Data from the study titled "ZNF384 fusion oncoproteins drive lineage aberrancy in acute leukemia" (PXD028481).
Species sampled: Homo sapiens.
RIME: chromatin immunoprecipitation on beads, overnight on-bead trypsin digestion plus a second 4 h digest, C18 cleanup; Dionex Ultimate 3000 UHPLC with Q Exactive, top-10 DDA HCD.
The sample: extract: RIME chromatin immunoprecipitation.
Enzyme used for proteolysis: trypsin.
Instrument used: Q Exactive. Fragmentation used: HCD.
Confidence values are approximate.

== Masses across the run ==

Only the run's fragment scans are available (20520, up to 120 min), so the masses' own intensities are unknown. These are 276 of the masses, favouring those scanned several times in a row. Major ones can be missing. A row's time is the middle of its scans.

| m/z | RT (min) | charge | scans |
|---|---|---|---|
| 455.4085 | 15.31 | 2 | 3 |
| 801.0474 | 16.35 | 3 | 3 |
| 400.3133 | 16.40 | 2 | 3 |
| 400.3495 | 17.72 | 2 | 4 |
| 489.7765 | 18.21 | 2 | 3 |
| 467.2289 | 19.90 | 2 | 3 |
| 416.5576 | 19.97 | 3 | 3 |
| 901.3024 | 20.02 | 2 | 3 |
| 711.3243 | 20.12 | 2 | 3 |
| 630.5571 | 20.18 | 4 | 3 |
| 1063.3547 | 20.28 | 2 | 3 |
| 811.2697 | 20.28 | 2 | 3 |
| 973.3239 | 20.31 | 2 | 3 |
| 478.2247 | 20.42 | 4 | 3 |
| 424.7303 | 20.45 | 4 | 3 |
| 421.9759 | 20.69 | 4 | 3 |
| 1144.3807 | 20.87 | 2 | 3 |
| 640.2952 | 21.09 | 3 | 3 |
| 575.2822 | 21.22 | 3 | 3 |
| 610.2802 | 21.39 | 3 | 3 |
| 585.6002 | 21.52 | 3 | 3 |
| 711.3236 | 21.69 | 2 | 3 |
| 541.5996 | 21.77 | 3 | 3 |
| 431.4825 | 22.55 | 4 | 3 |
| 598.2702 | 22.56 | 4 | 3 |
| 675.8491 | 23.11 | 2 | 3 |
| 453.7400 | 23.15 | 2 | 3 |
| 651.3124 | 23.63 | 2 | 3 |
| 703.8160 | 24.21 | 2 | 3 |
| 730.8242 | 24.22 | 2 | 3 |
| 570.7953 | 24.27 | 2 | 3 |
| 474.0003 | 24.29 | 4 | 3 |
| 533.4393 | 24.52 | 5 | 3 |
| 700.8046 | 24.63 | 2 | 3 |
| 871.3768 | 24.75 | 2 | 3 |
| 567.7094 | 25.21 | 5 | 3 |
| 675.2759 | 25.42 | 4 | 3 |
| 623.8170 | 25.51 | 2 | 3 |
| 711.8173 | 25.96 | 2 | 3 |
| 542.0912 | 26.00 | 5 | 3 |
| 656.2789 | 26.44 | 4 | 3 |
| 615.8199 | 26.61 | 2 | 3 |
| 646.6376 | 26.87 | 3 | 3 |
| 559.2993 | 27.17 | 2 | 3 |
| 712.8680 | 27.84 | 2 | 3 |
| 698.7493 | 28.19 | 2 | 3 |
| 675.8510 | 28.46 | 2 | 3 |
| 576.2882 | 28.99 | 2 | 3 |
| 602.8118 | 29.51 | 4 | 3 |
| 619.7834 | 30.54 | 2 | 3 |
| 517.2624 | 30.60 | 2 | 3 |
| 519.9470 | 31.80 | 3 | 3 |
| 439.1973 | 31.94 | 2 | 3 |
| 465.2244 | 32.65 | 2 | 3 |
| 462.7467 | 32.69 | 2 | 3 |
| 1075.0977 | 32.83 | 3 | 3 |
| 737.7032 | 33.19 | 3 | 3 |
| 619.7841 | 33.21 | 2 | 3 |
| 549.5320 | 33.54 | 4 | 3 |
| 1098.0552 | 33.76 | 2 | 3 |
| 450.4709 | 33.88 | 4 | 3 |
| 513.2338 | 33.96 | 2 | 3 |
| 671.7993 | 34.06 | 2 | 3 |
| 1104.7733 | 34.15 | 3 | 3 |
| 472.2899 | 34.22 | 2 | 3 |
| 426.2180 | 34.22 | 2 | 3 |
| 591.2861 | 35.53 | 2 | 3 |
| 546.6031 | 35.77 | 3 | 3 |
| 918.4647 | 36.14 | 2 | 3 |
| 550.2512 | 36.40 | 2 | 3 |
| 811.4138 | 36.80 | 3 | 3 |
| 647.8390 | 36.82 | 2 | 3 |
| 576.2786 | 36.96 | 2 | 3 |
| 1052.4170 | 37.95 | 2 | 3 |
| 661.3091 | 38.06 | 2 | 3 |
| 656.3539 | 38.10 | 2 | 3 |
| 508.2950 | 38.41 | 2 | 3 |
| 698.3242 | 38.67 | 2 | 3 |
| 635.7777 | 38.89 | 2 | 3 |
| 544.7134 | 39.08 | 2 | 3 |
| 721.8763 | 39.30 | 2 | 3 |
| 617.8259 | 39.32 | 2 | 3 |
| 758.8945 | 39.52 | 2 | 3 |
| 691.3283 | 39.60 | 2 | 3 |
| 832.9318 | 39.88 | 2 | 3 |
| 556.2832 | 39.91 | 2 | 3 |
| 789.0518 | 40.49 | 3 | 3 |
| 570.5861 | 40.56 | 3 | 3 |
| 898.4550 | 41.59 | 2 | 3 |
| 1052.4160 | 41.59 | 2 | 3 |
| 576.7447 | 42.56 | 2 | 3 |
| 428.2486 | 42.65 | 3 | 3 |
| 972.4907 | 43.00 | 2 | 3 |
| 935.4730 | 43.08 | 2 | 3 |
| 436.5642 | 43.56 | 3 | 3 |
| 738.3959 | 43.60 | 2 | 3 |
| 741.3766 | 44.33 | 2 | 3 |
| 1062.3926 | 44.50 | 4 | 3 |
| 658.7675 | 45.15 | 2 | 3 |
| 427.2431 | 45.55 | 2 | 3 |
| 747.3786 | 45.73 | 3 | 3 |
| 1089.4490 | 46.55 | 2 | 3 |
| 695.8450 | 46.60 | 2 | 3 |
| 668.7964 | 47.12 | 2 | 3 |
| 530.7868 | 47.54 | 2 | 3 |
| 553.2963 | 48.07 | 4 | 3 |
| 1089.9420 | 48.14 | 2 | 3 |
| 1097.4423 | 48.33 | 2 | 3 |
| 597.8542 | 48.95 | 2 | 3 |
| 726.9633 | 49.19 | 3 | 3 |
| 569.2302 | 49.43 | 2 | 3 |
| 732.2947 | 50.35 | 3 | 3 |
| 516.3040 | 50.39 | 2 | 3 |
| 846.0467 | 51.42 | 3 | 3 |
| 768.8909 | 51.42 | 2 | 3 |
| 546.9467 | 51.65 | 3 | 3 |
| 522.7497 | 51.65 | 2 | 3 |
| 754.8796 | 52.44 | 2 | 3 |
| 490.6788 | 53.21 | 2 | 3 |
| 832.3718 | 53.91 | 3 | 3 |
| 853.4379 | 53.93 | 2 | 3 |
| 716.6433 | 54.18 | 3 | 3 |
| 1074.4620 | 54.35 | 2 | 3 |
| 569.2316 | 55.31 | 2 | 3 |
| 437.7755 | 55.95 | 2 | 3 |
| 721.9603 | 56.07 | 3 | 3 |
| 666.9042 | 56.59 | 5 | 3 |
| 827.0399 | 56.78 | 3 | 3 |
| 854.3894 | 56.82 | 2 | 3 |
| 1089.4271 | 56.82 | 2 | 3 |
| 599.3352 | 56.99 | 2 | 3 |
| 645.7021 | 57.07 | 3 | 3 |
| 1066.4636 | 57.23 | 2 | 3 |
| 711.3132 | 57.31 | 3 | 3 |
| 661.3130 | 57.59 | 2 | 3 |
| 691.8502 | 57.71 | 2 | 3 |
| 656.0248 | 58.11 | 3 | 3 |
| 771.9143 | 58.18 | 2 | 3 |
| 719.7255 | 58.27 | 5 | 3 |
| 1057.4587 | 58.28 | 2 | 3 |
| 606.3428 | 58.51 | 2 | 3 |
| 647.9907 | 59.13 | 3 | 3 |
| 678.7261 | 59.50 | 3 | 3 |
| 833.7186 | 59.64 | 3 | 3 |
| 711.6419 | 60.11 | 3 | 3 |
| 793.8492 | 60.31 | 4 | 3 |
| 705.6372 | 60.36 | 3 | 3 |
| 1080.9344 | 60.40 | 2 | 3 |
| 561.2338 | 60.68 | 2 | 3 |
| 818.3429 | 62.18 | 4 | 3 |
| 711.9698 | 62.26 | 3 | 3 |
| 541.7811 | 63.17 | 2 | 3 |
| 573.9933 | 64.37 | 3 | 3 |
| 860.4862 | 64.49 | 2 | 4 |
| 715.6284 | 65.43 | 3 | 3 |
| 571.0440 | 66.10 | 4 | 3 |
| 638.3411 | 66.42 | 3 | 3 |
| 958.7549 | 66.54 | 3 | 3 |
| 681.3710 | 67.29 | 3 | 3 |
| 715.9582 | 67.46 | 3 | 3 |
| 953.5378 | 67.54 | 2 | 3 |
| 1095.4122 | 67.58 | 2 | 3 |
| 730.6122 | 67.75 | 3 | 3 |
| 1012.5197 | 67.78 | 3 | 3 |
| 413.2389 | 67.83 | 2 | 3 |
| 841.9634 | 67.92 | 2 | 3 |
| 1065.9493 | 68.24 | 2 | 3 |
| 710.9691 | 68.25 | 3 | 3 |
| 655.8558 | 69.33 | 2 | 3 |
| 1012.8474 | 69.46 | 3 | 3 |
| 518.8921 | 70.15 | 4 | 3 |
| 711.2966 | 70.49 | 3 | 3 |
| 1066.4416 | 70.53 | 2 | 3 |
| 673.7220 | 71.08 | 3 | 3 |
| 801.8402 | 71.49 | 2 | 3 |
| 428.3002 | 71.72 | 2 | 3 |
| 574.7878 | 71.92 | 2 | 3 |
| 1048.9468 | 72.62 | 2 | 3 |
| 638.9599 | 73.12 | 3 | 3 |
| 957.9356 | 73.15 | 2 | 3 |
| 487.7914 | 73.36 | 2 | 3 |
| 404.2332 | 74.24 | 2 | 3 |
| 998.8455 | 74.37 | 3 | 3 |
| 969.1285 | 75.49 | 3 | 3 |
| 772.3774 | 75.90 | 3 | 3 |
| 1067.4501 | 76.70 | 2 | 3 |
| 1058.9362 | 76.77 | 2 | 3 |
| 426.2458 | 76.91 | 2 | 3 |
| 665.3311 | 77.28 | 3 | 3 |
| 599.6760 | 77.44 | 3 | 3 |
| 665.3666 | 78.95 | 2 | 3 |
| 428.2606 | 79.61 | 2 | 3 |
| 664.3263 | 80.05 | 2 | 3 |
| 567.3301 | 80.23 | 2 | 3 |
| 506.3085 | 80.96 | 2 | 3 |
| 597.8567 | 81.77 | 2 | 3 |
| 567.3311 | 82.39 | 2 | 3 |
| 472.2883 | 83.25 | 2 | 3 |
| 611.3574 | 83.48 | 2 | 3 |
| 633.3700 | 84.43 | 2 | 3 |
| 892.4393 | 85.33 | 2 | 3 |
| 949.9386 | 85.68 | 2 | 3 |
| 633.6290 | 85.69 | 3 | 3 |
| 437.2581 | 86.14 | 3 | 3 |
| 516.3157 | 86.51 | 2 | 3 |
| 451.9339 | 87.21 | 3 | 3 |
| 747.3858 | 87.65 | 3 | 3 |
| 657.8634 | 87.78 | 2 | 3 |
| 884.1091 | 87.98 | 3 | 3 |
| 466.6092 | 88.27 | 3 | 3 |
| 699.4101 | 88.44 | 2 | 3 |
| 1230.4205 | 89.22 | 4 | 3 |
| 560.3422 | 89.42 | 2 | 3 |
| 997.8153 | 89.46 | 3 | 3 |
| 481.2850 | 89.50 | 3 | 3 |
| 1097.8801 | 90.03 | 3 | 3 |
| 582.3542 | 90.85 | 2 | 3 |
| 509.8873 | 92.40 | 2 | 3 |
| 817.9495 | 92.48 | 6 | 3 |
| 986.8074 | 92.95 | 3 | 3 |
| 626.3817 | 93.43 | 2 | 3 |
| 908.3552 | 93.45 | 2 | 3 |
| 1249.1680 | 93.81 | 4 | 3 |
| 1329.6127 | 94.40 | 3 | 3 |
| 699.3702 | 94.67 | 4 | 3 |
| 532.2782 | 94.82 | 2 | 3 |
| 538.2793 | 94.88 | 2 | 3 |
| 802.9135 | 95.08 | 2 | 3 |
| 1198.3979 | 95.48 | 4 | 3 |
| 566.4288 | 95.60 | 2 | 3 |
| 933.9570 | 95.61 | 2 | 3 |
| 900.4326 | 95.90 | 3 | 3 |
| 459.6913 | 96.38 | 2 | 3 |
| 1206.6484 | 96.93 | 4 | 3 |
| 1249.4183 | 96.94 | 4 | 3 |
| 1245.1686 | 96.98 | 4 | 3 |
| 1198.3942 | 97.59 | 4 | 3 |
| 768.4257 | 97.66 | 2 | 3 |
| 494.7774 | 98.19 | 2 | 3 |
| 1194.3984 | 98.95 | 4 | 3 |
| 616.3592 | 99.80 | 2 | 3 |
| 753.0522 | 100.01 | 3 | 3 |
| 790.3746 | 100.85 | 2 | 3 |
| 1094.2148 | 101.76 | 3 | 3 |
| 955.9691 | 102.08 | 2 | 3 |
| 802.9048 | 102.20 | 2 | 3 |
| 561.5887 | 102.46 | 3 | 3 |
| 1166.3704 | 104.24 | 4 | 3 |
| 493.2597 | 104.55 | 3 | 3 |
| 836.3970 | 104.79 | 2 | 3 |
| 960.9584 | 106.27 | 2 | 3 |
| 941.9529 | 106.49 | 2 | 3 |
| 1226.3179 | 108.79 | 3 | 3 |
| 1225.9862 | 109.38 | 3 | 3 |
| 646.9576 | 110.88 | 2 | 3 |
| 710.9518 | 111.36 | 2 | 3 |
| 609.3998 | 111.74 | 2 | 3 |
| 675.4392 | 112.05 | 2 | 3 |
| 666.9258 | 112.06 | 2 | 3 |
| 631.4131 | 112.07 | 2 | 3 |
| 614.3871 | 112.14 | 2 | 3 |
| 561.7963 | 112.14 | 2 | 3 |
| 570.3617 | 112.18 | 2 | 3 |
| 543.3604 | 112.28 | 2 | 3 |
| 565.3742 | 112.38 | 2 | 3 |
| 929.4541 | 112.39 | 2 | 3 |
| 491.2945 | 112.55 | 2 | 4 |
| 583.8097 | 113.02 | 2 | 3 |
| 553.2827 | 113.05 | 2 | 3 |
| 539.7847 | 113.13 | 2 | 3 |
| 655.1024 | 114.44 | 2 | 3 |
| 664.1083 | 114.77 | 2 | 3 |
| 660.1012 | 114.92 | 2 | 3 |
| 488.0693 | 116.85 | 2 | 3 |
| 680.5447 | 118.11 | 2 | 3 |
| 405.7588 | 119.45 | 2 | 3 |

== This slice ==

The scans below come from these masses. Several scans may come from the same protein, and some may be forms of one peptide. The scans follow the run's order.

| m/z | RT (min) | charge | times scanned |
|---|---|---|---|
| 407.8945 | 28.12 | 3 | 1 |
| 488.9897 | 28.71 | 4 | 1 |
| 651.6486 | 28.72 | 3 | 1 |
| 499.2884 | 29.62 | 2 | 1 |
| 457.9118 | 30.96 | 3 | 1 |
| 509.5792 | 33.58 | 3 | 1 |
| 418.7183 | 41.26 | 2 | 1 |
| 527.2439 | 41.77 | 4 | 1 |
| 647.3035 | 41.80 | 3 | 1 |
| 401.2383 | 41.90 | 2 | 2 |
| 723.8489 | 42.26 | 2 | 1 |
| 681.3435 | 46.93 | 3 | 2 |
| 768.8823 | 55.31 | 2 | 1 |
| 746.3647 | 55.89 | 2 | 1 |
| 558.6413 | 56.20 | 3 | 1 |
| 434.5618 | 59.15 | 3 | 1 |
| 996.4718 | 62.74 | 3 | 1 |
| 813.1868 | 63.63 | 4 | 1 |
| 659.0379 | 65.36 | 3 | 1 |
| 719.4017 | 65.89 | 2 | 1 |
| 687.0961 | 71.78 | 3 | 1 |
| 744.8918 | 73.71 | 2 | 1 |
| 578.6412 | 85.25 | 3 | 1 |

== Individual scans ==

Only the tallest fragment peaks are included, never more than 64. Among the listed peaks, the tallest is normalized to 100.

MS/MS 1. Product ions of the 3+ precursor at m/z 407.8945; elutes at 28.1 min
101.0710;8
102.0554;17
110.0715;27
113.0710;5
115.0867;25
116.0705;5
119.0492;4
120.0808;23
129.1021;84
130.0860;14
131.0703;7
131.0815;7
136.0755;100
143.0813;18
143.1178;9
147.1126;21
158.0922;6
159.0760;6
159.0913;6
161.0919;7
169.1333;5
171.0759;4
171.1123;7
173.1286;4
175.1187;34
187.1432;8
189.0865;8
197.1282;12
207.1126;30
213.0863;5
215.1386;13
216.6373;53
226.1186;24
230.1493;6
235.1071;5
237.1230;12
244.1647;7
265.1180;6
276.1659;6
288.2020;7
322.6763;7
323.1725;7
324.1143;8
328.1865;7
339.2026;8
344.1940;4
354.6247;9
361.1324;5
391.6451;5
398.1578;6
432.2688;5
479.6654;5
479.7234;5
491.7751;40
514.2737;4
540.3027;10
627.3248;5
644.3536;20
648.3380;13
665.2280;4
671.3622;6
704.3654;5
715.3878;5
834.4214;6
Possible sequences:
* AAPPQIPDTRR - 99%
Interpreted peaks: {"y1 +R": 175.1187, "y3 +TR": 432.2688, "y3²⁺": 216.6373, "y5 +PD": 644.3536, "y5²⁺": 322.6763, "y8²⁺ +PQI": 491.7751, "y8³⁺": 328.1865, "y9²⁺ +P": 540.3027, "b2 +AA": 143.0813, "y1-NH3": 158.0922, "y5-NH3": 627.3248, "a2": 115.0867, "PPQ internal": 323.1725, "PQI internal": 339.2026, "PPQIPD internal": 648.3380, "imm Q": 101.0710}

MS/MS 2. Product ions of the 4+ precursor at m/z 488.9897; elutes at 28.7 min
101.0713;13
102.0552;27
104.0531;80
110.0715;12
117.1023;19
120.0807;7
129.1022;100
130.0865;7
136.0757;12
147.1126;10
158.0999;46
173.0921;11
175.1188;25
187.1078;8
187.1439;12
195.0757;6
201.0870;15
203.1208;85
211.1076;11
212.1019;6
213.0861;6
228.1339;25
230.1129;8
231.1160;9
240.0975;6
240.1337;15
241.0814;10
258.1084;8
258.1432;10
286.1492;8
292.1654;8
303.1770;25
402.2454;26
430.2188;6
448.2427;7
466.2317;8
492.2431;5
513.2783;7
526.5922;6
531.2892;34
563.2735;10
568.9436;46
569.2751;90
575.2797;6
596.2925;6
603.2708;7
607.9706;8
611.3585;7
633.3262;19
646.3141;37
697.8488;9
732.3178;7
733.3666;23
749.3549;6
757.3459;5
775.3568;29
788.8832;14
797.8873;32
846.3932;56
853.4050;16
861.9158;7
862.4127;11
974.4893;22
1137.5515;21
Possible sequences:
* MVQEAEKYKAEDEVQR - 99%
Interpreted peaks: {"y1 +R": 175.1188, "y2 +Q": 303.1770, "y3 +V": 402.2454, "y4 +E": 531.2892, "y5 +D": 646.3141, "y6 +E": 775.3568, "y7 +A": 846.3932, "y8 +K": 974.4893, "y9 +Y": 1137.5515, "y9²⁺": 569.2751, "y10²⁺ +K": 633.3262, "y11²⁺ +E": 697.8488, "y12²⁺ +A": 733.3666, "y13²⁺ +E": 797.8873, "y14²⁺ +Q": 861.9158, "y15³⁺ +V": 607.9706, "b2 +MV": 231.1160, "y2-NH3": 286.1492, "y4-H2O": 513.2783, "y6-H2O": 757.3459, "y13-H2O²⁺": 788.8832, "y14-NH3²⁺": 853.4050, "a2": 203.1208, "EA-CO internal": 173.0921, "EA internal": 201.0870, "VQ internal": 228.1339, "QE-CO internal": 230.1129, "QE-H2O internal": 240.0975, "EK-H2O internal": 240.1337, "QE internal": 258.1084, "EK internal": 258.1432, "KY internal": 292.1654, "AEKY internal": 492.2431, "imm Q": 101.0713, "imm E": 102.0552, "imm M": 104.0531, "imm Y": 136.0757, "y14²⁺ isotope": 862.4127}

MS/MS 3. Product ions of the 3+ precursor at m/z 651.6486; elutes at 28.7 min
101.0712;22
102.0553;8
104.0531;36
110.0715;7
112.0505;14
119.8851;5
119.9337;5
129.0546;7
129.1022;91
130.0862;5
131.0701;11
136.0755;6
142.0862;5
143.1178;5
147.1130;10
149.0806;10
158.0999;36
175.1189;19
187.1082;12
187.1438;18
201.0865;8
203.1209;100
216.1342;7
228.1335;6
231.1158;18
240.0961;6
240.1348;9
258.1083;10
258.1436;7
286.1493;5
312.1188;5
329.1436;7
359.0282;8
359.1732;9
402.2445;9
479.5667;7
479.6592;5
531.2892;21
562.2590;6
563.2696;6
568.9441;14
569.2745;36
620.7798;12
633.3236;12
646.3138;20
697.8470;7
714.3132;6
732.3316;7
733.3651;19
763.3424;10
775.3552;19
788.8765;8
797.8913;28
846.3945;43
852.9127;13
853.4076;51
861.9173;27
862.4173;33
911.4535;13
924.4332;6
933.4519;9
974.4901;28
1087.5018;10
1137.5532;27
Same neutral mass as scan 2, in a different charge state and at about the same time. Shared peaks include that scan's y8, y9, y9²⁺, y10²⁺, y11²⁺, y12²⁺, y13²⁺ and y14²⁺.
Possible sequences:
* MVQEAEKYKAEDEVQR - 99%
Interpreted peaks: {"y1 +R": 175.1189, "y3 +VQ": 402.2445, "y4 +E": 531.2892, "y5 +D": 646.3138, "y6 +E": 775.3552, "y7 +A": 846.3945, "y8 +K": 974.4901, "y9 +Y": 1137.5532, "y9²⁺": 569.2745, "y10²⁺ +K": 633.3236, "y11²⁺ +E": 697.8470, "y12²⁺ +A": 733.3651, "y13²⁺ +E": 797.8913, "y14²⁺ +Q": 861.9173, "y15²⁺ +V": 911.4535, "b2 +MV": 231.1158, "b3 +Q": 359.1732, "y2-NH3": 286.1493, "y13-H2O²⁺": 788.8765, "y14-H2O²⁺": 852.9127, "y14-NH3²⁺": 853.4076, "a2": 203.1209, "EA internal": 201.0865, "VQ internal": 228.1335, "QE-H2O internal": 240.0961, "EK-H2O internal": 240.1348, "QE internal": 258.1083, "EK internal": 258.1436, "QEA internal": 329.1436, "imm Q": 101.0712, "imm E": 102.0553, "imm M": 104.0531, "imm Y": 136.0755, "y14²⁺ isotope": 862.4173}

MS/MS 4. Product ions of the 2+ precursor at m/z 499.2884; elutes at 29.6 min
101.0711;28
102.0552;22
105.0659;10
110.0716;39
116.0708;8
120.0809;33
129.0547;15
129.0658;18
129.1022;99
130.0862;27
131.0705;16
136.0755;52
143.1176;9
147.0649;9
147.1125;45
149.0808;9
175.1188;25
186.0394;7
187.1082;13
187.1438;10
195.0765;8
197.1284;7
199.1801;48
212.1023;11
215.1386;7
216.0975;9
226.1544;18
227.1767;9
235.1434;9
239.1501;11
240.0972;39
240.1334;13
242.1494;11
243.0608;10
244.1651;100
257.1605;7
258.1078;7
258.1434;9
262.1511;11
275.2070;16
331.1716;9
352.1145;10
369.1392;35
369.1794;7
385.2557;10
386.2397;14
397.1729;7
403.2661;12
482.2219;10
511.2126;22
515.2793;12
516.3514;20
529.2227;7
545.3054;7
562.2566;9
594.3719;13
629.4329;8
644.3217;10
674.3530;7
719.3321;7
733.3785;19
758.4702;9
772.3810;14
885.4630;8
Possible sequences:
* [-17.0265]-QQELIQKK - 99%
Interpreted peaks: {"y1 +K": 147.1125, "y2 +K": 275.2070, "y3 +Q": 403.2661, "y4 +I": 516.3514, "y5 +L": 629.4329, "y6 +E": 758.4702, "b2 +[-17.0265]-QQ": 240.0972, "b3 +E": 369.1392, "b4 +L": 482.2219, "y1-H2O": 129.1022, "y1-NH3": 130.0862, "y3-H2O": 385.2557, "y3-NH3": 386.2397, "b3-NH3": 352.1145, "a2": 212.1023, "imm Q": 101.0711, "imm E": 102.0552}

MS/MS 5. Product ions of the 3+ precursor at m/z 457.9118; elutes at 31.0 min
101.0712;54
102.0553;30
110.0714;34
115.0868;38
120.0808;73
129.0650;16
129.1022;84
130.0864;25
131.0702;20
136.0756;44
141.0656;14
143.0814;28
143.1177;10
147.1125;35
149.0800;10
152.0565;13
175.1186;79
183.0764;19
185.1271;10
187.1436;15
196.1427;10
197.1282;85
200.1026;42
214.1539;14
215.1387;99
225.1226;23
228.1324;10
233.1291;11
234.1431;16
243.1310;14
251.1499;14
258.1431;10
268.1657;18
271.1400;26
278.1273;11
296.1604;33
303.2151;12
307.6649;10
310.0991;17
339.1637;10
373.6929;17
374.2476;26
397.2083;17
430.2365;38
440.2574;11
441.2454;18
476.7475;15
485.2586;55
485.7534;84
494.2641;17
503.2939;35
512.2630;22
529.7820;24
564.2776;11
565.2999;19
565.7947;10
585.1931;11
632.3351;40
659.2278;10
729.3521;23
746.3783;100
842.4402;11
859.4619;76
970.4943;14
Possible sequences:
* ELAAQLNEEAKR - 99%
Interpreted peaks: {"y1 +R": 175.1186, "y2 +K": 303.2151, "y3 +A": 374.2476, "y4 +E": 503.2939, "y5 +E": 632.3351, "y6 +N": 746.3783, "y6²⁺": 373.6929, "y7 +L": 859.4619, "y7²⁺": 430.2365, "y8²⁺ +Q": 494.2641, "y9²⁺ +A": 529.7820, "y10²⁺ +A": 565.2999, "b2 +EL": 243.1310, "y5-H2O²⁺": 307.6649, "y6-NH3": 729.3521, "y7-NH3": 842.4402, "y8-NH3": 970.4943, "y8-H2O²⁺": 485.2586, "y8-NH3²⁺": 485.7534, "b2-H2O": 225.1226, "b3-H2O": 296.1604, "a1": 102.0553, "a2": 215.1387, "AA-CO internal": 115.0868, "AA internal": 143.0814, "LA internal": 185.1271, "AQ internal": 200.1026, "LN internal": 228.1324, "AAQ internal": 271.1400, "imm Q": 101.0712}

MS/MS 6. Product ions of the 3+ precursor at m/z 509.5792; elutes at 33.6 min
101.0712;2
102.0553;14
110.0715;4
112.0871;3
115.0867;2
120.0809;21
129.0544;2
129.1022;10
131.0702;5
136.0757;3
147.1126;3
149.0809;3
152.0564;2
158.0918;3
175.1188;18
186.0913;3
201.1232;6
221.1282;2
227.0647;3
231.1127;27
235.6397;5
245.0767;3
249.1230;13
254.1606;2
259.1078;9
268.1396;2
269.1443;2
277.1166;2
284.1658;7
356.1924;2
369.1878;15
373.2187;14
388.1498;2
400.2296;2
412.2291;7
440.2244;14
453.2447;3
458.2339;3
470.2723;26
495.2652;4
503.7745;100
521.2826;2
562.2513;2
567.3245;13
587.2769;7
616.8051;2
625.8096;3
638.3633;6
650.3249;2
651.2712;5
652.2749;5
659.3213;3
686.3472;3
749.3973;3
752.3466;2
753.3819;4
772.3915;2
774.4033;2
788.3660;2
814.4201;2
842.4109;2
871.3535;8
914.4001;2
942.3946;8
Possible sequences:
* EFEDPRDAPPPTR - 99%
Interpreted peaks: {"y1 +R": 175.1188, "y3 +PT": 373.2187, "y4 +P": 470.2723, "y4²⁺": 235.6397, "y5 +P": 567.3245, "y5²⁺": 284.1658, "y6 +A": 638.3633, "y7 +D": 753.3819, "y9²⁺ +PR": 503.7745, "y11²⁺ +ED": 625.8096, "b2 +EF": 277.1166, "y1-NH3": 158.0918, "y3-NH3": 356.1924, "y4-NH3": 453.2447, "y9-NH3²⁺": 495.2652, "y11-H2O²⁺": 616.8051, "b2-H2O": 259.1078, "b3-H2O": 388.1498, "b7-H2O": 871.3535, "b8-H2O": 942.3946, "a1": 102.0553, "a2": 249.1230, "ED-H2O internal": 227.0647, "ED internal": 245.0767, "PR internal": 254.1606, "DPR internal": 369.1878, "PRDA internal": 440.2244, "imm R-NH3": 112.0871, "imm F": 120.0809}

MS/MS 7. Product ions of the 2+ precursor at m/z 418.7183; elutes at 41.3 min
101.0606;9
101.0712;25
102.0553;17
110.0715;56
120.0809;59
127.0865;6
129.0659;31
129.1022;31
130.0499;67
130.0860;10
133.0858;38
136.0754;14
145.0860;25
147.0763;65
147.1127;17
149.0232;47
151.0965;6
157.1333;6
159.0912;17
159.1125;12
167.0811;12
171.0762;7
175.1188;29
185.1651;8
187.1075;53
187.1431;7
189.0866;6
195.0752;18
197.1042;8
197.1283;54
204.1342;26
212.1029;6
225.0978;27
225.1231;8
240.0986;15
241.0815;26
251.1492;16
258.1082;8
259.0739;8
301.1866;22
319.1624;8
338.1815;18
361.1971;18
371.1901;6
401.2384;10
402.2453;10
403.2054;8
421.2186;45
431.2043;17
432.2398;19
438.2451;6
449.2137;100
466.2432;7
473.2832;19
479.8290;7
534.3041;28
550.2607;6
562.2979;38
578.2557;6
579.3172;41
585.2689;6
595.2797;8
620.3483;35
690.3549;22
Possible sequences:
* EGALYQR - 80%
* none of these - 20%
Interpreted peaks: {"y1 +R": 175.1188, "y3 +YQ": 466.2432, "y4 +L": 579.3172, "b3 +EGA": 258.1082, "b4 +L": 371.1901, "y3-NH3": 449.2137, "y4-NH3": 562.2979, "y6-NH3": 690.3549, "b3-H2O": 240.0986, "a1": 102.0553, "imm Q": 101.0712, "imm Y": 136.0754}

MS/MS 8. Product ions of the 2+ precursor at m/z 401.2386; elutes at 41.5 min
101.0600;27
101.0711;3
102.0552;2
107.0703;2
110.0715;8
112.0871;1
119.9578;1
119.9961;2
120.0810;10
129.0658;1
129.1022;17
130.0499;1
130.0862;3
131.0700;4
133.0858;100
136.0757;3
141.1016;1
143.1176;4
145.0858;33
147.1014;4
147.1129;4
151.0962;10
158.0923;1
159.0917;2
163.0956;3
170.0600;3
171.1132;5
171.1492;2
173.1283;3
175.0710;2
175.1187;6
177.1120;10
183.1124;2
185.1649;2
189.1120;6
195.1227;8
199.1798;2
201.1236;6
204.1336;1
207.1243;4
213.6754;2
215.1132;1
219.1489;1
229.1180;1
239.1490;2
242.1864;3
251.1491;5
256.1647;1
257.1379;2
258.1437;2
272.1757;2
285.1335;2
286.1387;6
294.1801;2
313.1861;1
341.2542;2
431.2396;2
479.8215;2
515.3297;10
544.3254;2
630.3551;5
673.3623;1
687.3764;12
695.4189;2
Possible sequences:
* KNKQAGR - 60%
* LGDLGLGR picked at isotope +1 - 15%
* none of these - 25%
Interpreted peaks (top candidate): {"y1 +R": 175.1187, "y4 +QAG": 431.2396, "y6 +NK": 673.3623, "y1-NH3": 158.0923, "y2-NH3": 215.1132, "imm Q": 101.0711, "imm R-NH3": 112.0871}

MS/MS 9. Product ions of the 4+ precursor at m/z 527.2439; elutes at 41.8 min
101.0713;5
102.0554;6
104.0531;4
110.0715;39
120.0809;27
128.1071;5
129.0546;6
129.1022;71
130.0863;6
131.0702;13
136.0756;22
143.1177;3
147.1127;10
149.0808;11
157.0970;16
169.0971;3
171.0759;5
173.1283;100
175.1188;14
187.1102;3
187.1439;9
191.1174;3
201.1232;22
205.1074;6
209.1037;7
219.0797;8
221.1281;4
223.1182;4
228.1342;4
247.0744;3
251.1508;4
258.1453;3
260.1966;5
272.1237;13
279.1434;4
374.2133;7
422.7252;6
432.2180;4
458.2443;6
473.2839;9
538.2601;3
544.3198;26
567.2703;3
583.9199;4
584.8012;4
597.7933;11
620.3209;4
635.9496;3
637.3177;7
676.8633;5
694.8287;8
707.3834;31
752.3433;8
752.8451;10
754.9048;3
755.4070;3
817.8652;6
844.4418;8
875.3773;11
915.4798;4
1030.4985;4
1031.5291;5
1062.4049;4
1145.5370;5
Possible sequences:
* SLGVDMDDKDDAHYAVQAR - 99%
Interpreted peaks: {"y1 +R": 175.1188, "y3 +QA": 374.2133, "y4 +V": 473.2839, "y5 +A": 544.3198, "y6 +Y": 707.3834, "y7 +H": 844.4418, "y7²⁺": 422.7252, "y8 +A": 915.4798, "y8²⁺": 458.2443, "y9 +D": 1030.4985, "y10 +D": 1145.5370, "y11²⁺ +K": 637.3177, "y12²⁺ +D": 694.8287, "y13²⁺ +D": 752.3433, "y14²⁺ +M": 817.8652, "y15²⁺ +D": 875.3773, "y15³⁺": 583.9199, "y17³⁺ +GV": 635.9496, "b2 +SL": 201.1232, "b3 +G": 258.1453, "a2": 173.1283, "GV-CO internal": 129.1022, "GV internal": 157.0970, "AH internal": 209.1037, "DM-CO internal": 219.0797, "VQ internal": 228.1342, "DM internal": 247.0744, "GVD internal": 272.1237, "imm Q": 101.0713, "imm M": 104.0531, "imm H": 110.0715, "imm Y": 136.0756, "y13²⁺ isotope": 752.8451}

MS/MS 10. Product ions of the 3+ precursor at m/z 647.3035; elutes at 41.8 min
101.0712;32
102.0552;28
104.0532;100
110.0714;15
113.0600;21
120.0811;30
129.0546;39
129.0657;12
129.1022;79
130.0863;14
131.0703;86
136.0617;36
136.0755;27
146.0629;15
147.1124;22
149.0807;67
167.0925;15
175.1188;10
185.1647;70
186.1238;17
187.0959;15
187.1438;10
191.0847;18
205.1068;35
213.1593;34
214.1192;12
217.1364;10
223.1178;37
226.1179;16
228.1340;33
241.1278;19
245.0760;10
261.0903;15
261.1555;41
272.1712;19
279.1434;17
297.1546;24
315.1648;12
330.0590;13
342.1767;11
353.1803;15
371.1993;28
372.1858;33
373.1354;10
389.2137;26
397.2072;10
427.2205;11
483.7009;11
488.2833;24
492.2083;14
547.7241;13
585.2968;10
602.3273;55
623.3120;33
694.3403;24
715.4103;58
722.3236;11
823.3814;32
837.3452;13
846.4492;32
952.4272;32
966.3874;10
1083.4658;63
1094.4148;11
Possible sequences:
* MSM[+15.9949]KEVDEQMLNVQNK - 70%
* M[+15.9949]SMKEVDEQMLNVQNK - 30%
Interpreted peaks (top candidate): {"y1 +K": 147.1124, "y2 +N": 261.1555, "y3 +Q": 389.2137, "y4 +V": 488.2833, "y5 +N": 602.3273, "y6 +L": 715.4103, "y7 +M": 846.4492, "b6": 722.3236, "b7 +D": 837.3452, "b8 +E": 966.3874, "b8²⁺": 483.7009, "b9²⁺ +Q": 547.7241, "y1-H2O": 129.1022, "y1-NH3": 130.0863, "y3-NH3": 372.1858, "y5-NH3": 585.2968, "a2": 191.0847, "NVQ internal": 342.1767, "DEQ internal": 373.1354, "SM[+15.9949]KE internal": 492.2083, "imm Q": 101.0712, "imm E": 102.0552, "imm M": 104.0532}

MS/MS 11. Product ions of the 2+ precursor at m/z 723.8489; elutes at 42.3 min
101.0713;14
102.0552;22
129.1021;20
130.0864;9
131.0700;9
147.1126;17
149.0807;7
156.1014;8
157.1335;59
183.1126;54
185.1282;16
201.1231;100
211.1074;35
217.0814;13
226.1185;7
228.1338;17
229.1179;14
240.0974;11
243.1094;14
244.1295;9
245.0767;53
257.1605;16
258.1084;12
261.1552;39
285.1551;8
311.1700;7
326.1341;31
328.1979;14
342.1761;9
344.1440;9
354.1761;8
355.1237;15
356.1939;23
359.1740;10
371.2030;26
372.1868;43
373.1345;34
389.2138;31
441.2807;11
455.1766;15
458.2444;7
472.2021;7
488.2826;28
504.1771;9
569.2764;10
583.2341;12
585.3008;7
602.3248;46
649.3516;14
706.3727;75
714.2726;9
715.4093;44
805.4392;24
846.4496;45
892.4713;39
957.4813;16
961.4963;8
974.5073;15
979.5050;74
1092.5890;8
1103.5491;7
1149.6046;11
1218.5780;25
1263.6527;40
Possible sequences:
* EVDEQMLNVQNK - 99%
Interpreted peaks: {"y1 +K": 147.1126, "y2 +N": 261.1552, "y3 +Q": 389.2138, "y4 +V": 488.2826, "y5 +N": 602.3248, "y6 +L": 715.4093, "y7 +M": 846.4496, "y8 +Q": 974.5073, "y9 +E": 1103.5491, "y10 +D": 1218.5780, "b2 +EV": 229.1179, "b3 +D": 344.1440, "y1-H2O": 129.1021, "y1-NH3": 130.0864, "y2-NH3": 244.1295, "y3-H2O": 371.2030, "y3-NH3": 372.1868, "y5-NH3": 585.3008, "y8-NH3": 957.4813, "b2-H2O": 211.1074, "b3-H2O": 326.1341, "b4-H2O": 455.1766, "b5-H2O": 583.2341, "b6-H2O": 714.2726, "a1": 102.0552, "a2": 201.1231, "DE-CO internal": 217.0814, "LN internal": 228.1338, "EQ-H2O internal": 240.0974, "QN internal": 243.1094, "DE internal": 245.0767, "EQ internal": 258.1084, "NVQ internal": 342.1761, "DEQ-H2O internal": 355.1237, "MLN internal": 359.1740, "DEQ internal": 373.1345, "MLNV internal": 458.2444, "VDEQ internal": 472.2021, "DEQM internal": 504.1771, "imm Q": 101.0713}
Likely co-fragmented peptide: AIGGGLSSVGGGSSTIK, 2+, precursor 724.39. Ions: b2 185.1282, b5 356.1939, y7 649.3516, y8 706.3727, y9 805.4392, y10 892.4713, y11 979.5050, y12 1092.5890, y13 1149.6046, y15 1263.6527

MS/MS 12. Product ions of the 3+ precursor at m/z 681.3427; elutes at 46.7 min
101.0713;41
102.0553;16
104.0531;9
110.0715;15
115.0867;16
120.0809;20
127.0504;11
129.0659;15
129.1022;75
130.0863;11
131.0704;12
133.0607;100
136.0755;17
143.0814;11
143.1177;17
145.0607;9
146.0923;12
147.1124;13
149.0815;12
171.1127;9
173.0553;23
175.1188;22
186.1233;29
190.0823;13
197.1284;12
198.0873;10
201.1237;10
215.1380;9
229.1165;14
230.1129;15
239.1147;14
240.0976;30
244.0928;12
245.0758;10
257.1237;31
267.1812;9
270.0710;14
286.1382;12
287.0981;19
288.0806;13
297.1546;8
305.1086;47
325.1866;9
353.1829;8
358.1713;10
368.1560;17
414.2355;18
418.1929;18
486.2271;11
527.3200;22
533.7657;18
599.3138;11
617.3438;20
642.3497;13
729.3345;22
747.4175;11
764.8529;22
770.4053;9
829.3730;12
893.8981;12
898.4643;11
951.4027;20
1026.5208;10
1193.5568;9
Possible sequences:
* GKVEIDQQQLTQQQLN[+0.9840]GN - 99%
Interpreted peaks: {"y1 +N": 133.0607, "y2 +G": 190.0823, "y3 +N[+0.9840]": 305.1086, "y4 +L": 418.1929, "b2 +GK": 186.1233, "b4 +VE": 414.2355, "b5 +I": 527.3200, "b6 +D": 642.3497, "b7 +Q": 770.4053, "b8 +Q": 898.4643, "b9 +Q": 1026.5208, "y2-NH3": 173.0553, "y3-H2O": 287.0981, "y3-NH3": 288.0806, "b3-H2O": 267.1812, "LN[+0.9840]G internal": 286.1382, "TQQ internal": 358.1713, "TQQQ internal": 486.2271, "imm Q": 101.0713, "imm E": 102.0553}

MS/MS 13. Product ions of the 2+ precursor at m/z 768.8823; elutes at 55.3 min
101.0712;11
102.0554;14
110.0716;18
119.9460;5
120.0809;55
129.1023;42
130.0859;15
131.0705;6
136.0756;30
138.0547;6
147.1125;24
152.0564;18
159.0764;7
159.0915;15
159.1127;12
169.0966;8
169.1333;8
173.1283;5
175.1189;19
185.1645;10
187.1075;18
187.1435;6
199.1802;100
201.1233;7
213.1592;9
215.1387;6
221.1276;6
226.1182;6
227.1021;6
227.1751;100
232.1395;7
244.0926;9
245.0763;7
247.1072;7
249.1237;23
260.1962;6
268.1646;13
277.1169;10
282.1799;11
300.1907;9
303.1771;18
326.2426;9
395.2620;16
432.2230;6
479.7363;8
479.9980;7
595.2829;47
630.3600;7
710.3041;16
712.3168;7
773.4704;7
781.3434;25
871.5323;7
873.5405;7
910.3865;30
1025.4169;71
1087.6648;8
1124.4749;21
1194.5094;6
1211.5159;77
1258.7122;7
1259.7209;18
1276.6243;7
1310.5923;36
Possible sequences:
* LLVSVDEADYEAGR - 99%
Interpreted peaks: {"y1 +R": 175.1189, "y2 +G": 232.1395, "y3 +A": 303.1771, "y4 +E": 432.2230, "y5 +Y": 595.2829, "y6 +D": 710.3041, "y7 +A": 781.3434, "y8 +E": 910.3865, "y9 +D": 1025.4169, "y10 +V": 1124.4749, "y11 +S": 1211.5159, "y12 +V": 1310.5923, "b2 +LL": 227.1751, "b3 +V": 326.2426, "b4-H2O": 395.2620, "a2": 199.1802, "VS-CO internal": 159.1127, "VS-H2O internal": 169.0966, "LV-CO internal": 185.1645, "VS internal": 187.1075, "LV internal": 213.1592, "DE internal": 245.0763, "LVS-H2O internal": 282.1799, "LVS internal": 300.1907, "imm E": 102.0554, "imm Y": 136.0756}

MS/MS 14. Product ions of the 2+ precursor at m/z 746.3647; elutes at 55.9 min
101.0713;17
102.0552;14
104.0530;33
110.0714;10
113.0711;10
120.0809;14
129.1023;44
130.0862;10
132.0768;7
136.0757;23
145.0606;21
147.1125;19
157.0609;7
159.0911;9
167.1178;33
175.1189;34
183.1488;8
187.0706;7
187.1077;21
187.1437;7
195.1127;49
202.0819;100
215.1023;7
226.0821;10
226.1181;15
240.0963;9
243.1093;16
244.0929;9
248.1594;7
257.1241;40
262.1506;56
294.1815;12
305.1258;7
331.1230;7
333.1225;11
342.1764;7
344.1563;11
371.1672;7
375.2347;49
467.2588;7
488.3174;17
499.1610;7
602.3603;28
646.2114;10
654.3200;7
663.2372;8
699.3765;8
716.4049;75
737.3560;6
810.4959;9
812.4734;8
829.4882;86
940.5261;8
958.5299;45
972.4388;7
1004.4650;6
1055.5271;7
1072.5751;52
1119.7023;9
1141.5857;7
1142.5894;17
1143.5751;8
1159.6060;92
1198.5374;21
Possible sequences:
* SGGMSNELNNIISR - 99%
Interpreted peaks: {"y1 +R": 175.1189, "y2 +S": 262.1506, "y3 +I": 375.2347, "y4 +I": 488.3174, "y5 +N": 602.3603, "y6 +N": 716.4049, "y7 +L": 829.4882, "y8 +E": 958.5299, "y9 +N": 1072.5751, "y10 +S": 1159.6060, "b2 +SG": 145.0606, "b3 +G": 202.0819, "b4 +M": 333.1225, "b7 +SNE": 663.2372, "y6-NH3": 699.3765, "y8-H2O": 940.5261, "y10-H2O": 1141.5857, "b7-NH3": 646.2114, "a4": 305.1258, "precursor-H2O²⁺": 737.3560, "NE-H2O internal": 226.0821, "NE internal": 244.0929, "SNE internal": 331.1230, "LNN internal": 342.1764, "imm E": 102.0552, "imm M": 104.0530}

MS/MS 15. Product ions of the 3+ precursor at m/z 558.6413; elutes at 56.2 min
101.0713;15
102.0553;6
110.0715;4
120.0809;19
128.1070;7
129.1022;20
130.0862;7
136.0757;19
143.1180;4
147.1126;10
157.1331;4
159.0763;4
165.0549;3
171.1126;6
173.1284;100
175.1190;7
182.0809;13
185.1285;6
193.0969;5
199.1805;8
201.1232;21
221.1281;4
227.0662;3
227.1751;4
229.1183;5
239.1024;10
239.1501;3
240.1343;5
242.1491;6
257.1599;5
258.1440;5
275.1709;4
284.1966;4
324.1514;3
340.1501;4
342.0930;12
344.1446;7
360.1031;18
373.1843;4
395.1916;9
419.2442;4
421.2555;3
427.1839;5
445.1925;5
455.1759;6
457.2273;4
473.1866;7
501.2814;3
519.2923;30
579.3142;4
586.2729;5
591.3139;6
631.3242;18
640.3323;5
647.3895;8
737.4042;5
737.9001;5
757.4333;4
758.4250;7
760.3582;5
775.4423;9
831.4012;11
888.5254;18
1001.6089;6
Possible sequences:
* TVEDDLLLQKPFQK - 99%
Interpreted peaks: {"y1 +K": 147.1126, "y2 +Q": 275.1709, "y4 +PF": 519.2923, "y5 +K": 647.3895, "y6 +Q": 775.4423, "y7 +L": 888.5254, "y8 +L": 1001.6089, "y12²⁺": 737.4042, "b2 +TV": 201.1232, "b4 +ED": 445.1925, "y1-H2O": 129.1022, "y1-NH3": 130.0862, "y2-H2O": 257.1599, "y2-NH3": 258.1440, "y4-H2O": 501.2814, "y6-NH3": 758.4250, "b4-H2O": 427.1839, "a2": 173.1284, "LL-CO internal": 199.1805, "LL internal": 227.1751, "VE internal": 229.1183, "LQ internal": 242.1491, "EDD-H2O internal": 342.0930, "VED internal": 344.1446, "EDD internal": 360.1031, "PFQ internal": 373.1843, "DDLL internal": 457.2273, "EDDL internal": 473.1866, "imm Q": 101.0713, "imm E": 102.0553, "imm F": 120.0809, "y12²⁺ isotope": 737.9001}

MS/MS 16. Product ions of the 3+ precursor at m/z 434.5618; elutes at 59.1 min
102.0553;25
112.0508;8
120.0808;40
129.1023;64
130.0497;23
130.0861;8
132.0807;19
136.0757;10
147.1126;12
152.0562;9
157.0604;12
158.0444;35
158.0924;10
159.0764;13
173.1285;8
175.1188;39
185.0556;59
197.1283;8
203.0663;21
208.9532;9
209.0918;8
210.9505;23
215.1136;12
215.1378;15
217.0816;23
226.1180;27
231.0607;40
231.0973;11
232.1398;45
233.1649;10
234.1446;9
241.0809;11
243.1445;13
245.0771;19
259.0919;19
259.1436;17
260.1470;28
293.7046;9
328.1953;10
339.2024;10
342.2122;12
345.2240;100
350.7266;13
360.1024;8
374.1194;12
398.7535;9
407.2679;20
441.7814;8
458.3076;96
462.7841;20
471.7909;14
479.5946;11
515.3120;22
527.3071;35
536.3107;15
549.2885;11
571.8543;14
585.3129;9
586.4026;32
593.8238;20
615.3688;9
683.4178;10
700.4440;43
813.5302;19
Possible sequences:
* N[+0.9840]DEELNKLLGR - 99%
Interpreted peaks: {"y1 +R": 175.1188, "y2 +G": 232.1398, "y3 +L": 345.2240, "y4 +L": 458.3076, "y5 +K": 586.4026, "y5²⁺": 293.7046, "y6 +N": 700.4440, "y6²⁺": 350.7266, "y7 +L": 813.5302, "y7²⁺": 407.2679, "y8²⁺ +E": 471.7909, "y9²⁺ +E": 536.3107, "y10²⁺ +D": 593.8238, "b2 +N[+0.9840]D": 231.0607, "b3 +E": 360.1024, "y1-NH3": 158.0924, "y2-NH3": 215.1136, "y3-NH3": 328.1953, "y6-NH3": 683.4178, "y6-NH3²⁺": 342.2122, "y7-NH3²⁺": 398.7535, "y8-H2O²⁺": 462.7841, "y9-H2O²⁺": 527.3071, "y10-NH3²⁺": 585.3129, "a2": 203.0663, "DE-CO internal": 217.0816, "EE-CO internal": 231.0973, "EE-H2O internal": 241.0809, "NK internal": 243.1445, "DE internal": 245.0771, "EE internal": 259.0919, "DEE internal": 374.1194, "imm E": 102.0553}

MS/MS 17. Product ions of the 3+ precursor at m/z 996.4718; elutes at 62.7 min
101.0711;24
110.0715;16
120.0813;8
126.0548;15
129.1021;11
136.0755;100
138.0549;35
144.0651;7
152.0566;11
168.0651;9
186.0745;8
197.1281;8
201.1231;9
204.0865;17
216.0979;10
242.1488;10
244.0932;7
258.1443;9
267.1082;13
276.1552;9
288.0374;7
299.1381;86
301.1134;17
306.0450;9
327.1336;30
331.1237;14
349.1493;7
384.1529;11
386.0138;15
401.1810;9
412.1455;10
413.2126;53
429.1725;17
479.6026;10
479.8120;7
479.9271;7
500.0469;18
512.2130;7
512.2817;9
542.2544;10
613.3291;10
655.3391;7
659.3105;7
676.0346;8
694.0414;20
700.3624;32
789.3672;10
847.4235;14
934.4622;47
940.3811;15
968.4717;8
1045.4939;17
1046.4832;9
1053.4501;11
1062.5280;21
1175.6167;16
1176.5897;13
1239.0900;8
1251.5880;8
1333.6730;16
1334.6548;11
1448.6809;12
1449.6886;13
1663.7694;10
Possible sequences:
* YYGQN[+0.9840]GQQILSASQDGTLQSFSTVHEK - 95%
Interpreted peaks: {"y2 +EK": 276.1552, "y3 +H": 413.2126, "y4 +V": 512.2817, "y5 +T": 613.3291, "y6 +S": 700.3624, "y7 +F": 847.4235, "y8 +S": 934.4622, "y9 +Q": 1062.5280, "y10 +L": 1175.6167, "y12 +GT": 1333.6730, "y13 +D": 1448.6809, "y15 +SQ": 1663.7694, "b2 +YY": 327.1336, "b3 +G": 384.1529, "b4 +Q": 512.2130, "b8": 940.3811, "b9 +I": 1053.4501, "y1-H2O": 129.1021, "y2-H2O": 258.1443, "y9-NH3": 1045.4939, "a2": 299.1381, "LS internal": 201.1231, "SQ internal": 216.0979, "QI internal": 242.1488, "QN[+0.9840] internal": 244.0932, "HE internal": 267.1082, "GQN[+0.9840] internal": 301.1134, "SQD internal": 331.1237, "YGQ internal": 349.1493, "QN[+0.9840]GQ internal": 429.1725, "imm Q": 101.0711, "imm H": 110.0715, "imm F": 120.0813, "imm Y": 136.0755, "y13 isotope": 1449.6886}

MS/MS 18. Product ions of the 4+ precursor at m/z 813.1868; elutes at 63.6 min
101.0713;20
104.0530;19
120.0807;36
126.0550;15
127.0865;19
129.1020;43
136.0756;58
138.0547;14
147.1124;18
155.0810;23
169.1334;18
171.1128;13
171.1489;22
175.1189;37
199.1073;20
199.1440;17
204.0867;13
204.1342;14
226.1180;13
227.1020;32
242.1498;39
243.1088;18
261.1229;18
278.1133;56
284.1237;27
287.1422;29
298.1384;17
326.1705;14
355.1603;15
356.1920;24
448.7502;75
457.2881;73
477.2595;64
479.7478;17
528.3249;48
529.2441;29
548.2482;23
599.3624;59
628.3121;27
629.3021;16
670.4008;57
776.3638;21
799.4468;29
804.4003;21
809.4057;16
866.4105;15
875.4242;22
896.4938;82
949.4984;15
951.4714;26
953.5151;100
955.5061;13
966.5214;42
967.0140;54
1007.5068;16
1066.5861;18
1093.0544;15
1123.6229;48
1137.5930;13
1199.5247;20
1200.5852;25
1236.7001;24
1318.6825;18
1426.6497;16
Possible sequences:
* [+42.0106]-MLQNVTPHNKLPGEGNAGLLGLGPEAAAPGKR - 90%
Interpreted peaks: {"y1 +R": 175.1189, "y4 +PGK": 457.2881, "y5 +A": 528.3249, "y6 +A": 599.3624, "y7 +A": 670.4008, "y8 +E": 799.4468, "y9 +P": 896.4938, "y9²⁺": 448.7502, "y10 +G": 953.5151, "y10²⁺": 477.2595, "y12 +GL": 1123.6229, "y13 +L": 1236.7001, "y21²⁺": 966.5214, "b2 +[+42.0106]-ML": 287.1422, "b4 +QN": 529.2441, "b5 +V": 628.3121, "b11": 1318.6825, "b19²⁺": 1007.5068, "PG-CO internal": 127.0865, "PG internal": 155.0810, "GL internal": 171.1128, "TP internal": 199.1073, "APG internal": 226.1180, "PE internal": 227.1020, "LQ internal": 242.1498, "QN internal": 243.1088, "PGE internal": 284.1237, "PEA internal": 298.1384, "GPEA internal": 355.1603, "LQN internal": 356.1920, "imm Q": 101.0713, "imm M": 104.0530}

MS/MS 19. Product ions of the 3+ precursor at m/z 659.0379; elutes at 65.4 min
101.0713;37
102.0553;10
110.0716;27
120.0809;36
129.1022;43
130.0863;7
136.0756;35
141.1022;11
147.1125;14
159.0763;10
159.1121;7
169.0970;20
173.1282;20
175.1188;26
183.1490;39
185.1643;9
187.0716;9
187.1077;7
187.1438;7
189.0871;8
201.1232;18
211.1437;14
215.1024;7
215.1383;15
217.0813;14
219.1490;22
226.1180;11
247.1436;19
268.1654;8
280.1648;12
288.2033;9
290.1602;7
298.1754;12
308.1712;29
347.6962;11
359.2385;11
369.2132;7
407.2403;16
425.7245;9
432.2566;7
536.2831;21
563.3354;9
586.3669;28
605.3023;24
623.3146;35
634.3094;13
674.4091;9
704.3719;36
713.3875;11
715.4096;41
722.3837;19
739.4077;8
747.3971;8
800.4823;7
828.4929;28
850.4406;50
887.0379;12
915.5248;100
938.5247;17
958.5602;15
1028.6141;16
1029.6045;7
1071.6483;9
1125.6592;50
Possible sequences:
* AVHVESVQPLSLENLALR - 99%
Interpreted peaks: {"y1 +R": 175.1188, "y2 +L": 288.2033, "y3 +A": 359.2385, "y5 +NL": 586.3669, "y6 +E": 715.4096, "y7 +L": 828.4929, "y8 +S": 915.5248, "y9 +L": 1028.6141, "y10 +P": 1125.6592, "y10²⁺": 563.3354, "b3 +AVH": 308.1712, "b4 +V": 407.2403, "b5 +E": 536.2831, "b6 +S": 623.3146, "b7 +V": 722.3837, "b8 +Q": 850.4406, "b8²⁺": 425.7245, "b3-H2O": 290.1602, "b6-H2O": 605.3023, "b7-H2O": 704.3719, "SV-CO internal": 159.1121, "SV-H2O internal": 169.0970, "LS-CO internal": 173.1282, "PL-CO internal": 183.1490, "SV internal": 187.1077, "ES-CO internal": 189.0871, "LS internal": 201.1232, "PL internal": 211.1437, "ES internal": 217.0813, "QP internal": 226.1180, "PLS-H2O internal": 280.1648, "PLS internal": 298.1754, "imm Q": 101.0713, "imm E": 102.0553, "imm H": 110.0716}

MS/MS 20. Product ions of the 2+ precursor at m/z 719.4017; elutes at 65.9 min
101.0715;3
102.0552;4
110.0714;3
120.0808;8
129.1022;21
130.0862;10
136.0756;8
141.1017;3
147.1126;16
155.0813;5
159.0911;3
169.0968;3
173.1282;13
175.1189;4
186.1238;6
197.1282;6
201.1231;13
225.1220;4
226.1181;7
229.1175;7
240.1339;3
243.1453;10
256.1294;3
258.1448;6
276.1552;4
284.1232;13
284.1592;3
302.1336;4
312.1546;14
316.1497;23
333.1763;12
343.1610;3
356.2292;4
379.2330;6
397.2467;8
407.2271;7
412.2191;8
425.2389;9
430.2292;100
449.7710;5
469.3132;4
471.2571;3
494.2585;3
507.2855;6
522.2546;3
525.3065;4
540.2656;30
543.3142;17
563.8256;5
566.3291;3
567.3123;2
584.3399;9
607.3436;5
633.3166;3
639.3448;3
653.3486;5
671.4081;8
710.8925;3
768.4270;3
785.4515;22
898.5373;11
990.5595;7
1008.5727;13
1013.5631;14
Possible sequences:
* [-17.0265]-QLSLDINKLPGEK - 99%
Interpreted peaks: {"y1 +K": 147.1126, "y2 +E": 276.1552, "y3 +G": 333.1763, "y4 +P": 430.2292, "y5 +L": 543.3142, "y6 +K": 671.4081, "y7 +N": 785.4515, "y8 +I": 898.5373, "y8²⁺": 449.7710, "y9 +D": 1013.5631, "y9²⁺": 507.2855, "y10²⁺ +L": 563.8256, "y11²⁺ +S": 607.3436, "b2 +[-17.0265]-QL": 225.1220, "b3 +S": 312.1546, "b4 +L": 425.2389, "b5 +D": 540.2656, "b6 +I": 653.3486, "b9 +NKL": 1008.5727, "y1-H2O": 129.1022, "y1-NH3": 130.0862, "y2-H2O": 258.1448, "y3-NH3": 316.1497, "y4-H2O": 412.2191, "y5-H2O": 525.3065, "y7-NH3": 768.4270, "b4-H2O": 407.2271, "b5-H2O": 522.2546, "b9-H2O": 990.5595, "a2": 197.1282, "a3": 284.1592, "a4": 397.2467, "precursor-NH3²⁺": 710.8925, "PG internal": 155.0813, "LS-CO internal": 173.1282, "LS internal": 201.1231, "LD internal": 229.1175, "NK internal": 243.1453, "PGE internal": 284.1232, "DIN internal": 343.1610, "INK internal": 356.2292, "INKL internal": 469.3132, "DINK internal": 471.2571, "imm Q": 101.0715, "imm E": 102.0552}

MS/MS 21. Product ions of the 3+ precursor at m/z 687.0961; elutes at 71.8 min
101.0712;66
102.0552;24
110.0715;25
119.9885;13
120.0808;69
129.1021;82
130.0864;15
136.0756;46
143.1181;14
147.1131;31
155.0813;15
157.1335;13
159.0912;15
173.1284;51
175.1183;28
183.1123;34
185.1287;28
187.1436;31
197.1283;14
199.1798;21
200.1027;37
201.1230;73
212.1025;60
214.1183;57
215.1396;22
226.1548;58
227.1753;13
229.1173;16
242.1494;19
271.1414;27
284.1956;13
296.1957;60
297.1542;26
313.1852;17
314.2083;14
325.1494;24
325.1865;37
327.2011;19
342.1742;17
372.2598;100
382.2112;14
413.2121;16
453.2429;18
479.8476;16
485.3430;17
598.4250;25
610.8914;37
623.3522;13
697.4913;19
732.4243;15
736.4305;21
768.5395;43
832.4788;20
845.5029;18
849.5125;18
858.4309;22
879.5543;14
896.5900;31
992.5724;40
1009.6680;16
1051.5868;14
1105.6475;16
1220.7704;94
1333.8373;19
Possible sequences:
* VTIAQGGVLPNIQAVLLPKK - 99%
Interpreted peaks: {"y1 +K": 147.1131, "y3 +PK": 372.2598, "y4 +L": 485.3430, "y5 +L": 598.4250, "y6 +V": 697.4913, "y7 +A": 768.5395, "y8 +Q": 896.5900, "y9 +I": 1009.6680, "y11 +PN": 1220.7704, "y11²⁺": 610.8914, "y12 +L": 1333.8373, "b2 +VT": 201.1230, "b3 +I": 314.2083, "y1-H2O": 129.1021, "y1-NH3": 130.0864, "y8-NH3": 879.5543, "b2-H2O": 183.1123, "b3-H2O": 296.1957, "a2": 173.1284, "GGV internal": 214.1183, "AVL internal": 284.1956, "IAQ internal": 313.1852, "LPN internal": 325.1865, "GGVL internal": 327.2011, "QGGV internal": 342.1742, "PNIQ internal": 453.2429, "PNIQAV internal": 623.3522, "imm Q": 101.0712}

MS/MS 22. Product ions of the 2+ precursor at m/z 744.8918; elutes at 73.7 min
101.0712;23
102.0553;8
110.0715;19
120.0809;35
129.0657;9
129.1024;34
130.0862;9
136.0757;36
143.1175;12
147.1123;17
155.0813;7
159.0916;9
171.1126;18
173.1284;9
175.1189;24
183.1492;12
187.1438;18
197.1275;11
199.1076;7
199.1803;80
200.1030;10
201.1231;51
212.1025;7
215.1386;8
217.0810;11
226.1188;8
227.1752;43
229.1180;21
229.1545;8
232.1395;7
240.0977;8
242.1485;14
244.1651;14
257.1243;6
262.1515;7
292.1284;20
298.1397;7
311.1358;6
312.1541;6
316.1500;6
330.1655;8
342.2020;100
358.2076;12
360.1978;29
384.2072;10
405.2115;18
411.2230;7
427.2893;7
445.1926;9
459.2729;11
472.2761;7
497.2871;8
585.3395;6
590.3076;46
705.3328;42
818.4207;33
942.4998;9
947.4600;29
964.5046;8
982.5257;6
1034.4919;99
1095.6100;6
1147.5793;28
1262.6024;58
Possible sequences:
* LLDISELDMVGAGR - 99%
Interpreted peaks: {"y1 +R": 175.1189, "y2 +G": 232.1395, "y4 +GA": 360.1978, "y6 +MV": 590.3076, "y7 +D": 705.3328, "y8 +L": 818.4207, "y9 +E": 947.4600, "y10 +S": 1034.4919, "y11 +I": 1147.5793, "y12 +D": 1262.6024, "b2 +LL": 227.1752, "b3 +D": 342.2020, "a2": 199.1803, "GA-CO internal": 101.0712, "GA internal": 129.0657, "IS-CO internal": 173.1284, "IS internal": 201.1231, "SE internal": 217.0810, "LD internal": 229.1180, "DIS-H2O internal": 298.1397, "ISE-H2O internal": 312.1541, "DIS internal": 316.1500, "ISE internal": 330.1655, "DISE internal": 445.1926, "imm E": 102.0553}

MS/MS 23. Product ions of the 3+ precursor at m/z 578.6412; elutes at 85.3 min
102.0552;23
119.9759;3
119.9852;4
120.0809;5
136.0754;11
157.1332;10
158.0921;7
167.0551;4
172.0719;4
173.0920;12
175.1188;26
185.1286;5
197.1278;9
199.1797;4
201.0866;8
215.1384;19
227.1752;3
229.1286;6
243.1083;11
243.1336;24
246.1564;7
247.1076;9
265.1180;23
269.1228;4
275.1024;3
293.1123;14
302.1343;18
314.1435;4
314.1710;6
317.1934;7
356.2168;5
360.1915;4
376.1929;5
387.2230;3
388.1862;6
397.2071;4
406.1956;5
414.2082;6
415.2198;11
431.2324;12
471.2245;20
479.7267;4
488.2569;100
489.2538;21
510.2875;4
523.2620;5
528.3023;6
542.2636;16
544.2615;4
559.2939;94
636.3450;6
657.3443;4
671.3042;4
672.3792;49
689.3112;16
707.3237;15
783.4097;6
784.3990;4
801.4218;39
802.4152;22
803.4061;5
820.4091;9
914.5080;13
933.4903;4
Possible sequences:
* EIATQKSRLSESQEK - 35%
* none of these - 65%
Interpreted peaks: {"y6": 707.3237, "y7 +L": 820.4091, "b2 +EI": 243.1336, "b3 +A": 314.1710, "b4 +T": 415.2198, "b8": 914.5080, "y5-NH3²⁺": 302.1343, "y6-H2O": 689.3112, "y9-H2O²⁺": 523.2620, "b4-H2O": 397.2071, "b12-NH3²⁺": 657.3443, "a1": 102.0552, "a2": 215.1384, "a4": 387.2230}

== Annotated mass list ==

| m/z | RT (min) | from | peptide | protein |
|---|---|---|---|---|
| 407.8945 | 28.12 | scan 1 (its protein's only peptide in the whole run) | AAPPQIPDTRR | MEAF6 (rests on one peptide) |
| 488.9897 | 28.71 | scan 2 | MVQEAEKYKAEDEVQR | HSPA1A |
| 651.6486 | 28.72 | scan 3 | MVQEAEKYKAEDEVQR | HSPA1A |
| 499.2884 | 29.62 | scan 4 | [-17.0265]-QQELIQKK | RECQL |
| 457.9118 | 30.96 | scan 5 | ELAAQLNEEAKR | SUPT16H |
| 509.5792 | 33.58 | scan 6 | EFEDPRDAPPPTR | SNRNP70 |
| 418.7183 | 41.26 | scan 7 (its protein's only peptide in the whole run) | EGALYQR (uncertain) | CFAP99, if the peptide is right (rests on one peptide) |
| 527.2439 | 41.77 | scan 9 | SLGVDMDDKDDAHYAVQAR | GTPBP4 |
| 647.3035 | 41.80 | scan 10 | MSM[+15.9949]KEVDEQMLNVQNK (site uncertain) | TUBB4B (or a close relative) |
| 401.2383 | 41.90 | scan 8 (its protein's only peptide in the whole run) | KNKQAGR (uncertain) | AHI1, if the peptide is right (rests on one peptide) |
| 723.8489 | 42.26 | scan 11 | EVDEQMLNVQNK | TUBB4B (or a close relative) |
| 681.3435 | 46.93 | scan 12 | GKVEIDQQQLTQQQLN[+0.9840]GN | PHF6 |
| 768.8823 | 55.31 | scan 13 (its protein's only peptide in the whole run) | LLVSVDEADYEAGR | DEDD2 (rests on one peptide) |
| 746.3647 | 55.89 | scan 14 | SGGMSNELNNIISR | ACLY |
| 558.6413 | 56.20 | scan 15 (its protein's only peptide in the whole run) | TVEDDLLLQKPFQK | FRA10AC1 (rests on one peptide) |
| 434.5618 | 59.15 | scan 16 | N[+0.9840]DEELNKLLGR | H2AC4 (or a close relative) |
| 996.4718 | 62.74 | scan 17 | YYGQN[+0.9840]GQQILSASQDGTLQSFSTVHEK | WDR36 |
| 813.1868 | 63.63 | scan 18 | [+42.0106]-MLQNVTPHNKLPGEGNAGLLGLGPEAAAPGKR | BRD2 |
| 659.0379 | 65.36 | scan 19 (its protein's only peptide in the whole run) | AVHVESVQPLSLENLALR | RANGRF (rests on one peptide) |
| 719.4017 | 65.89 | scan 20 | [-17.0265]-QLSLDINKLPGEK | BRD2 (or a close relative) |
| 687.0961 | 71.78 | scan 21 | VTIAQGGVLPNIQAVLLPKK | H2AC4 (or a close relative) |
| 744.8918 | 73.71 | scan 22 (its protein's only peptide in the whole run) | LLDISELDMVGAGR | NELFA (rests on one peptide) |
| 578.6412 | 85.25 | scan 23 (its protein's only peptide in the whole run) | EIATQKSRLSESQEK (only a guess) | UTRN, if the peptide is right (rests on one peptide) |

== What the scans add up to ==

- Scans 10 and 11: 2 peptides of Tubulin beta-4B chain (TUBB4B, P68371). These scans cover residues 321-336 of its 445 residues. Each could also come from a close relative.
- Scans 16 and 21: 2 peptides of Histone H2A type 1-B/E (H2AC4, P04908). These scans cover residues 90-120 of its 130 residues. Each could also come from a close relative.
- Scans 18 and 20: 2 peptides of Bromodomain-containing protein 2 (BRD2, P25440). These scans cover residues 1-32 and 649-661 of its 801 residues. 1 of the peptides could also come from a close relative.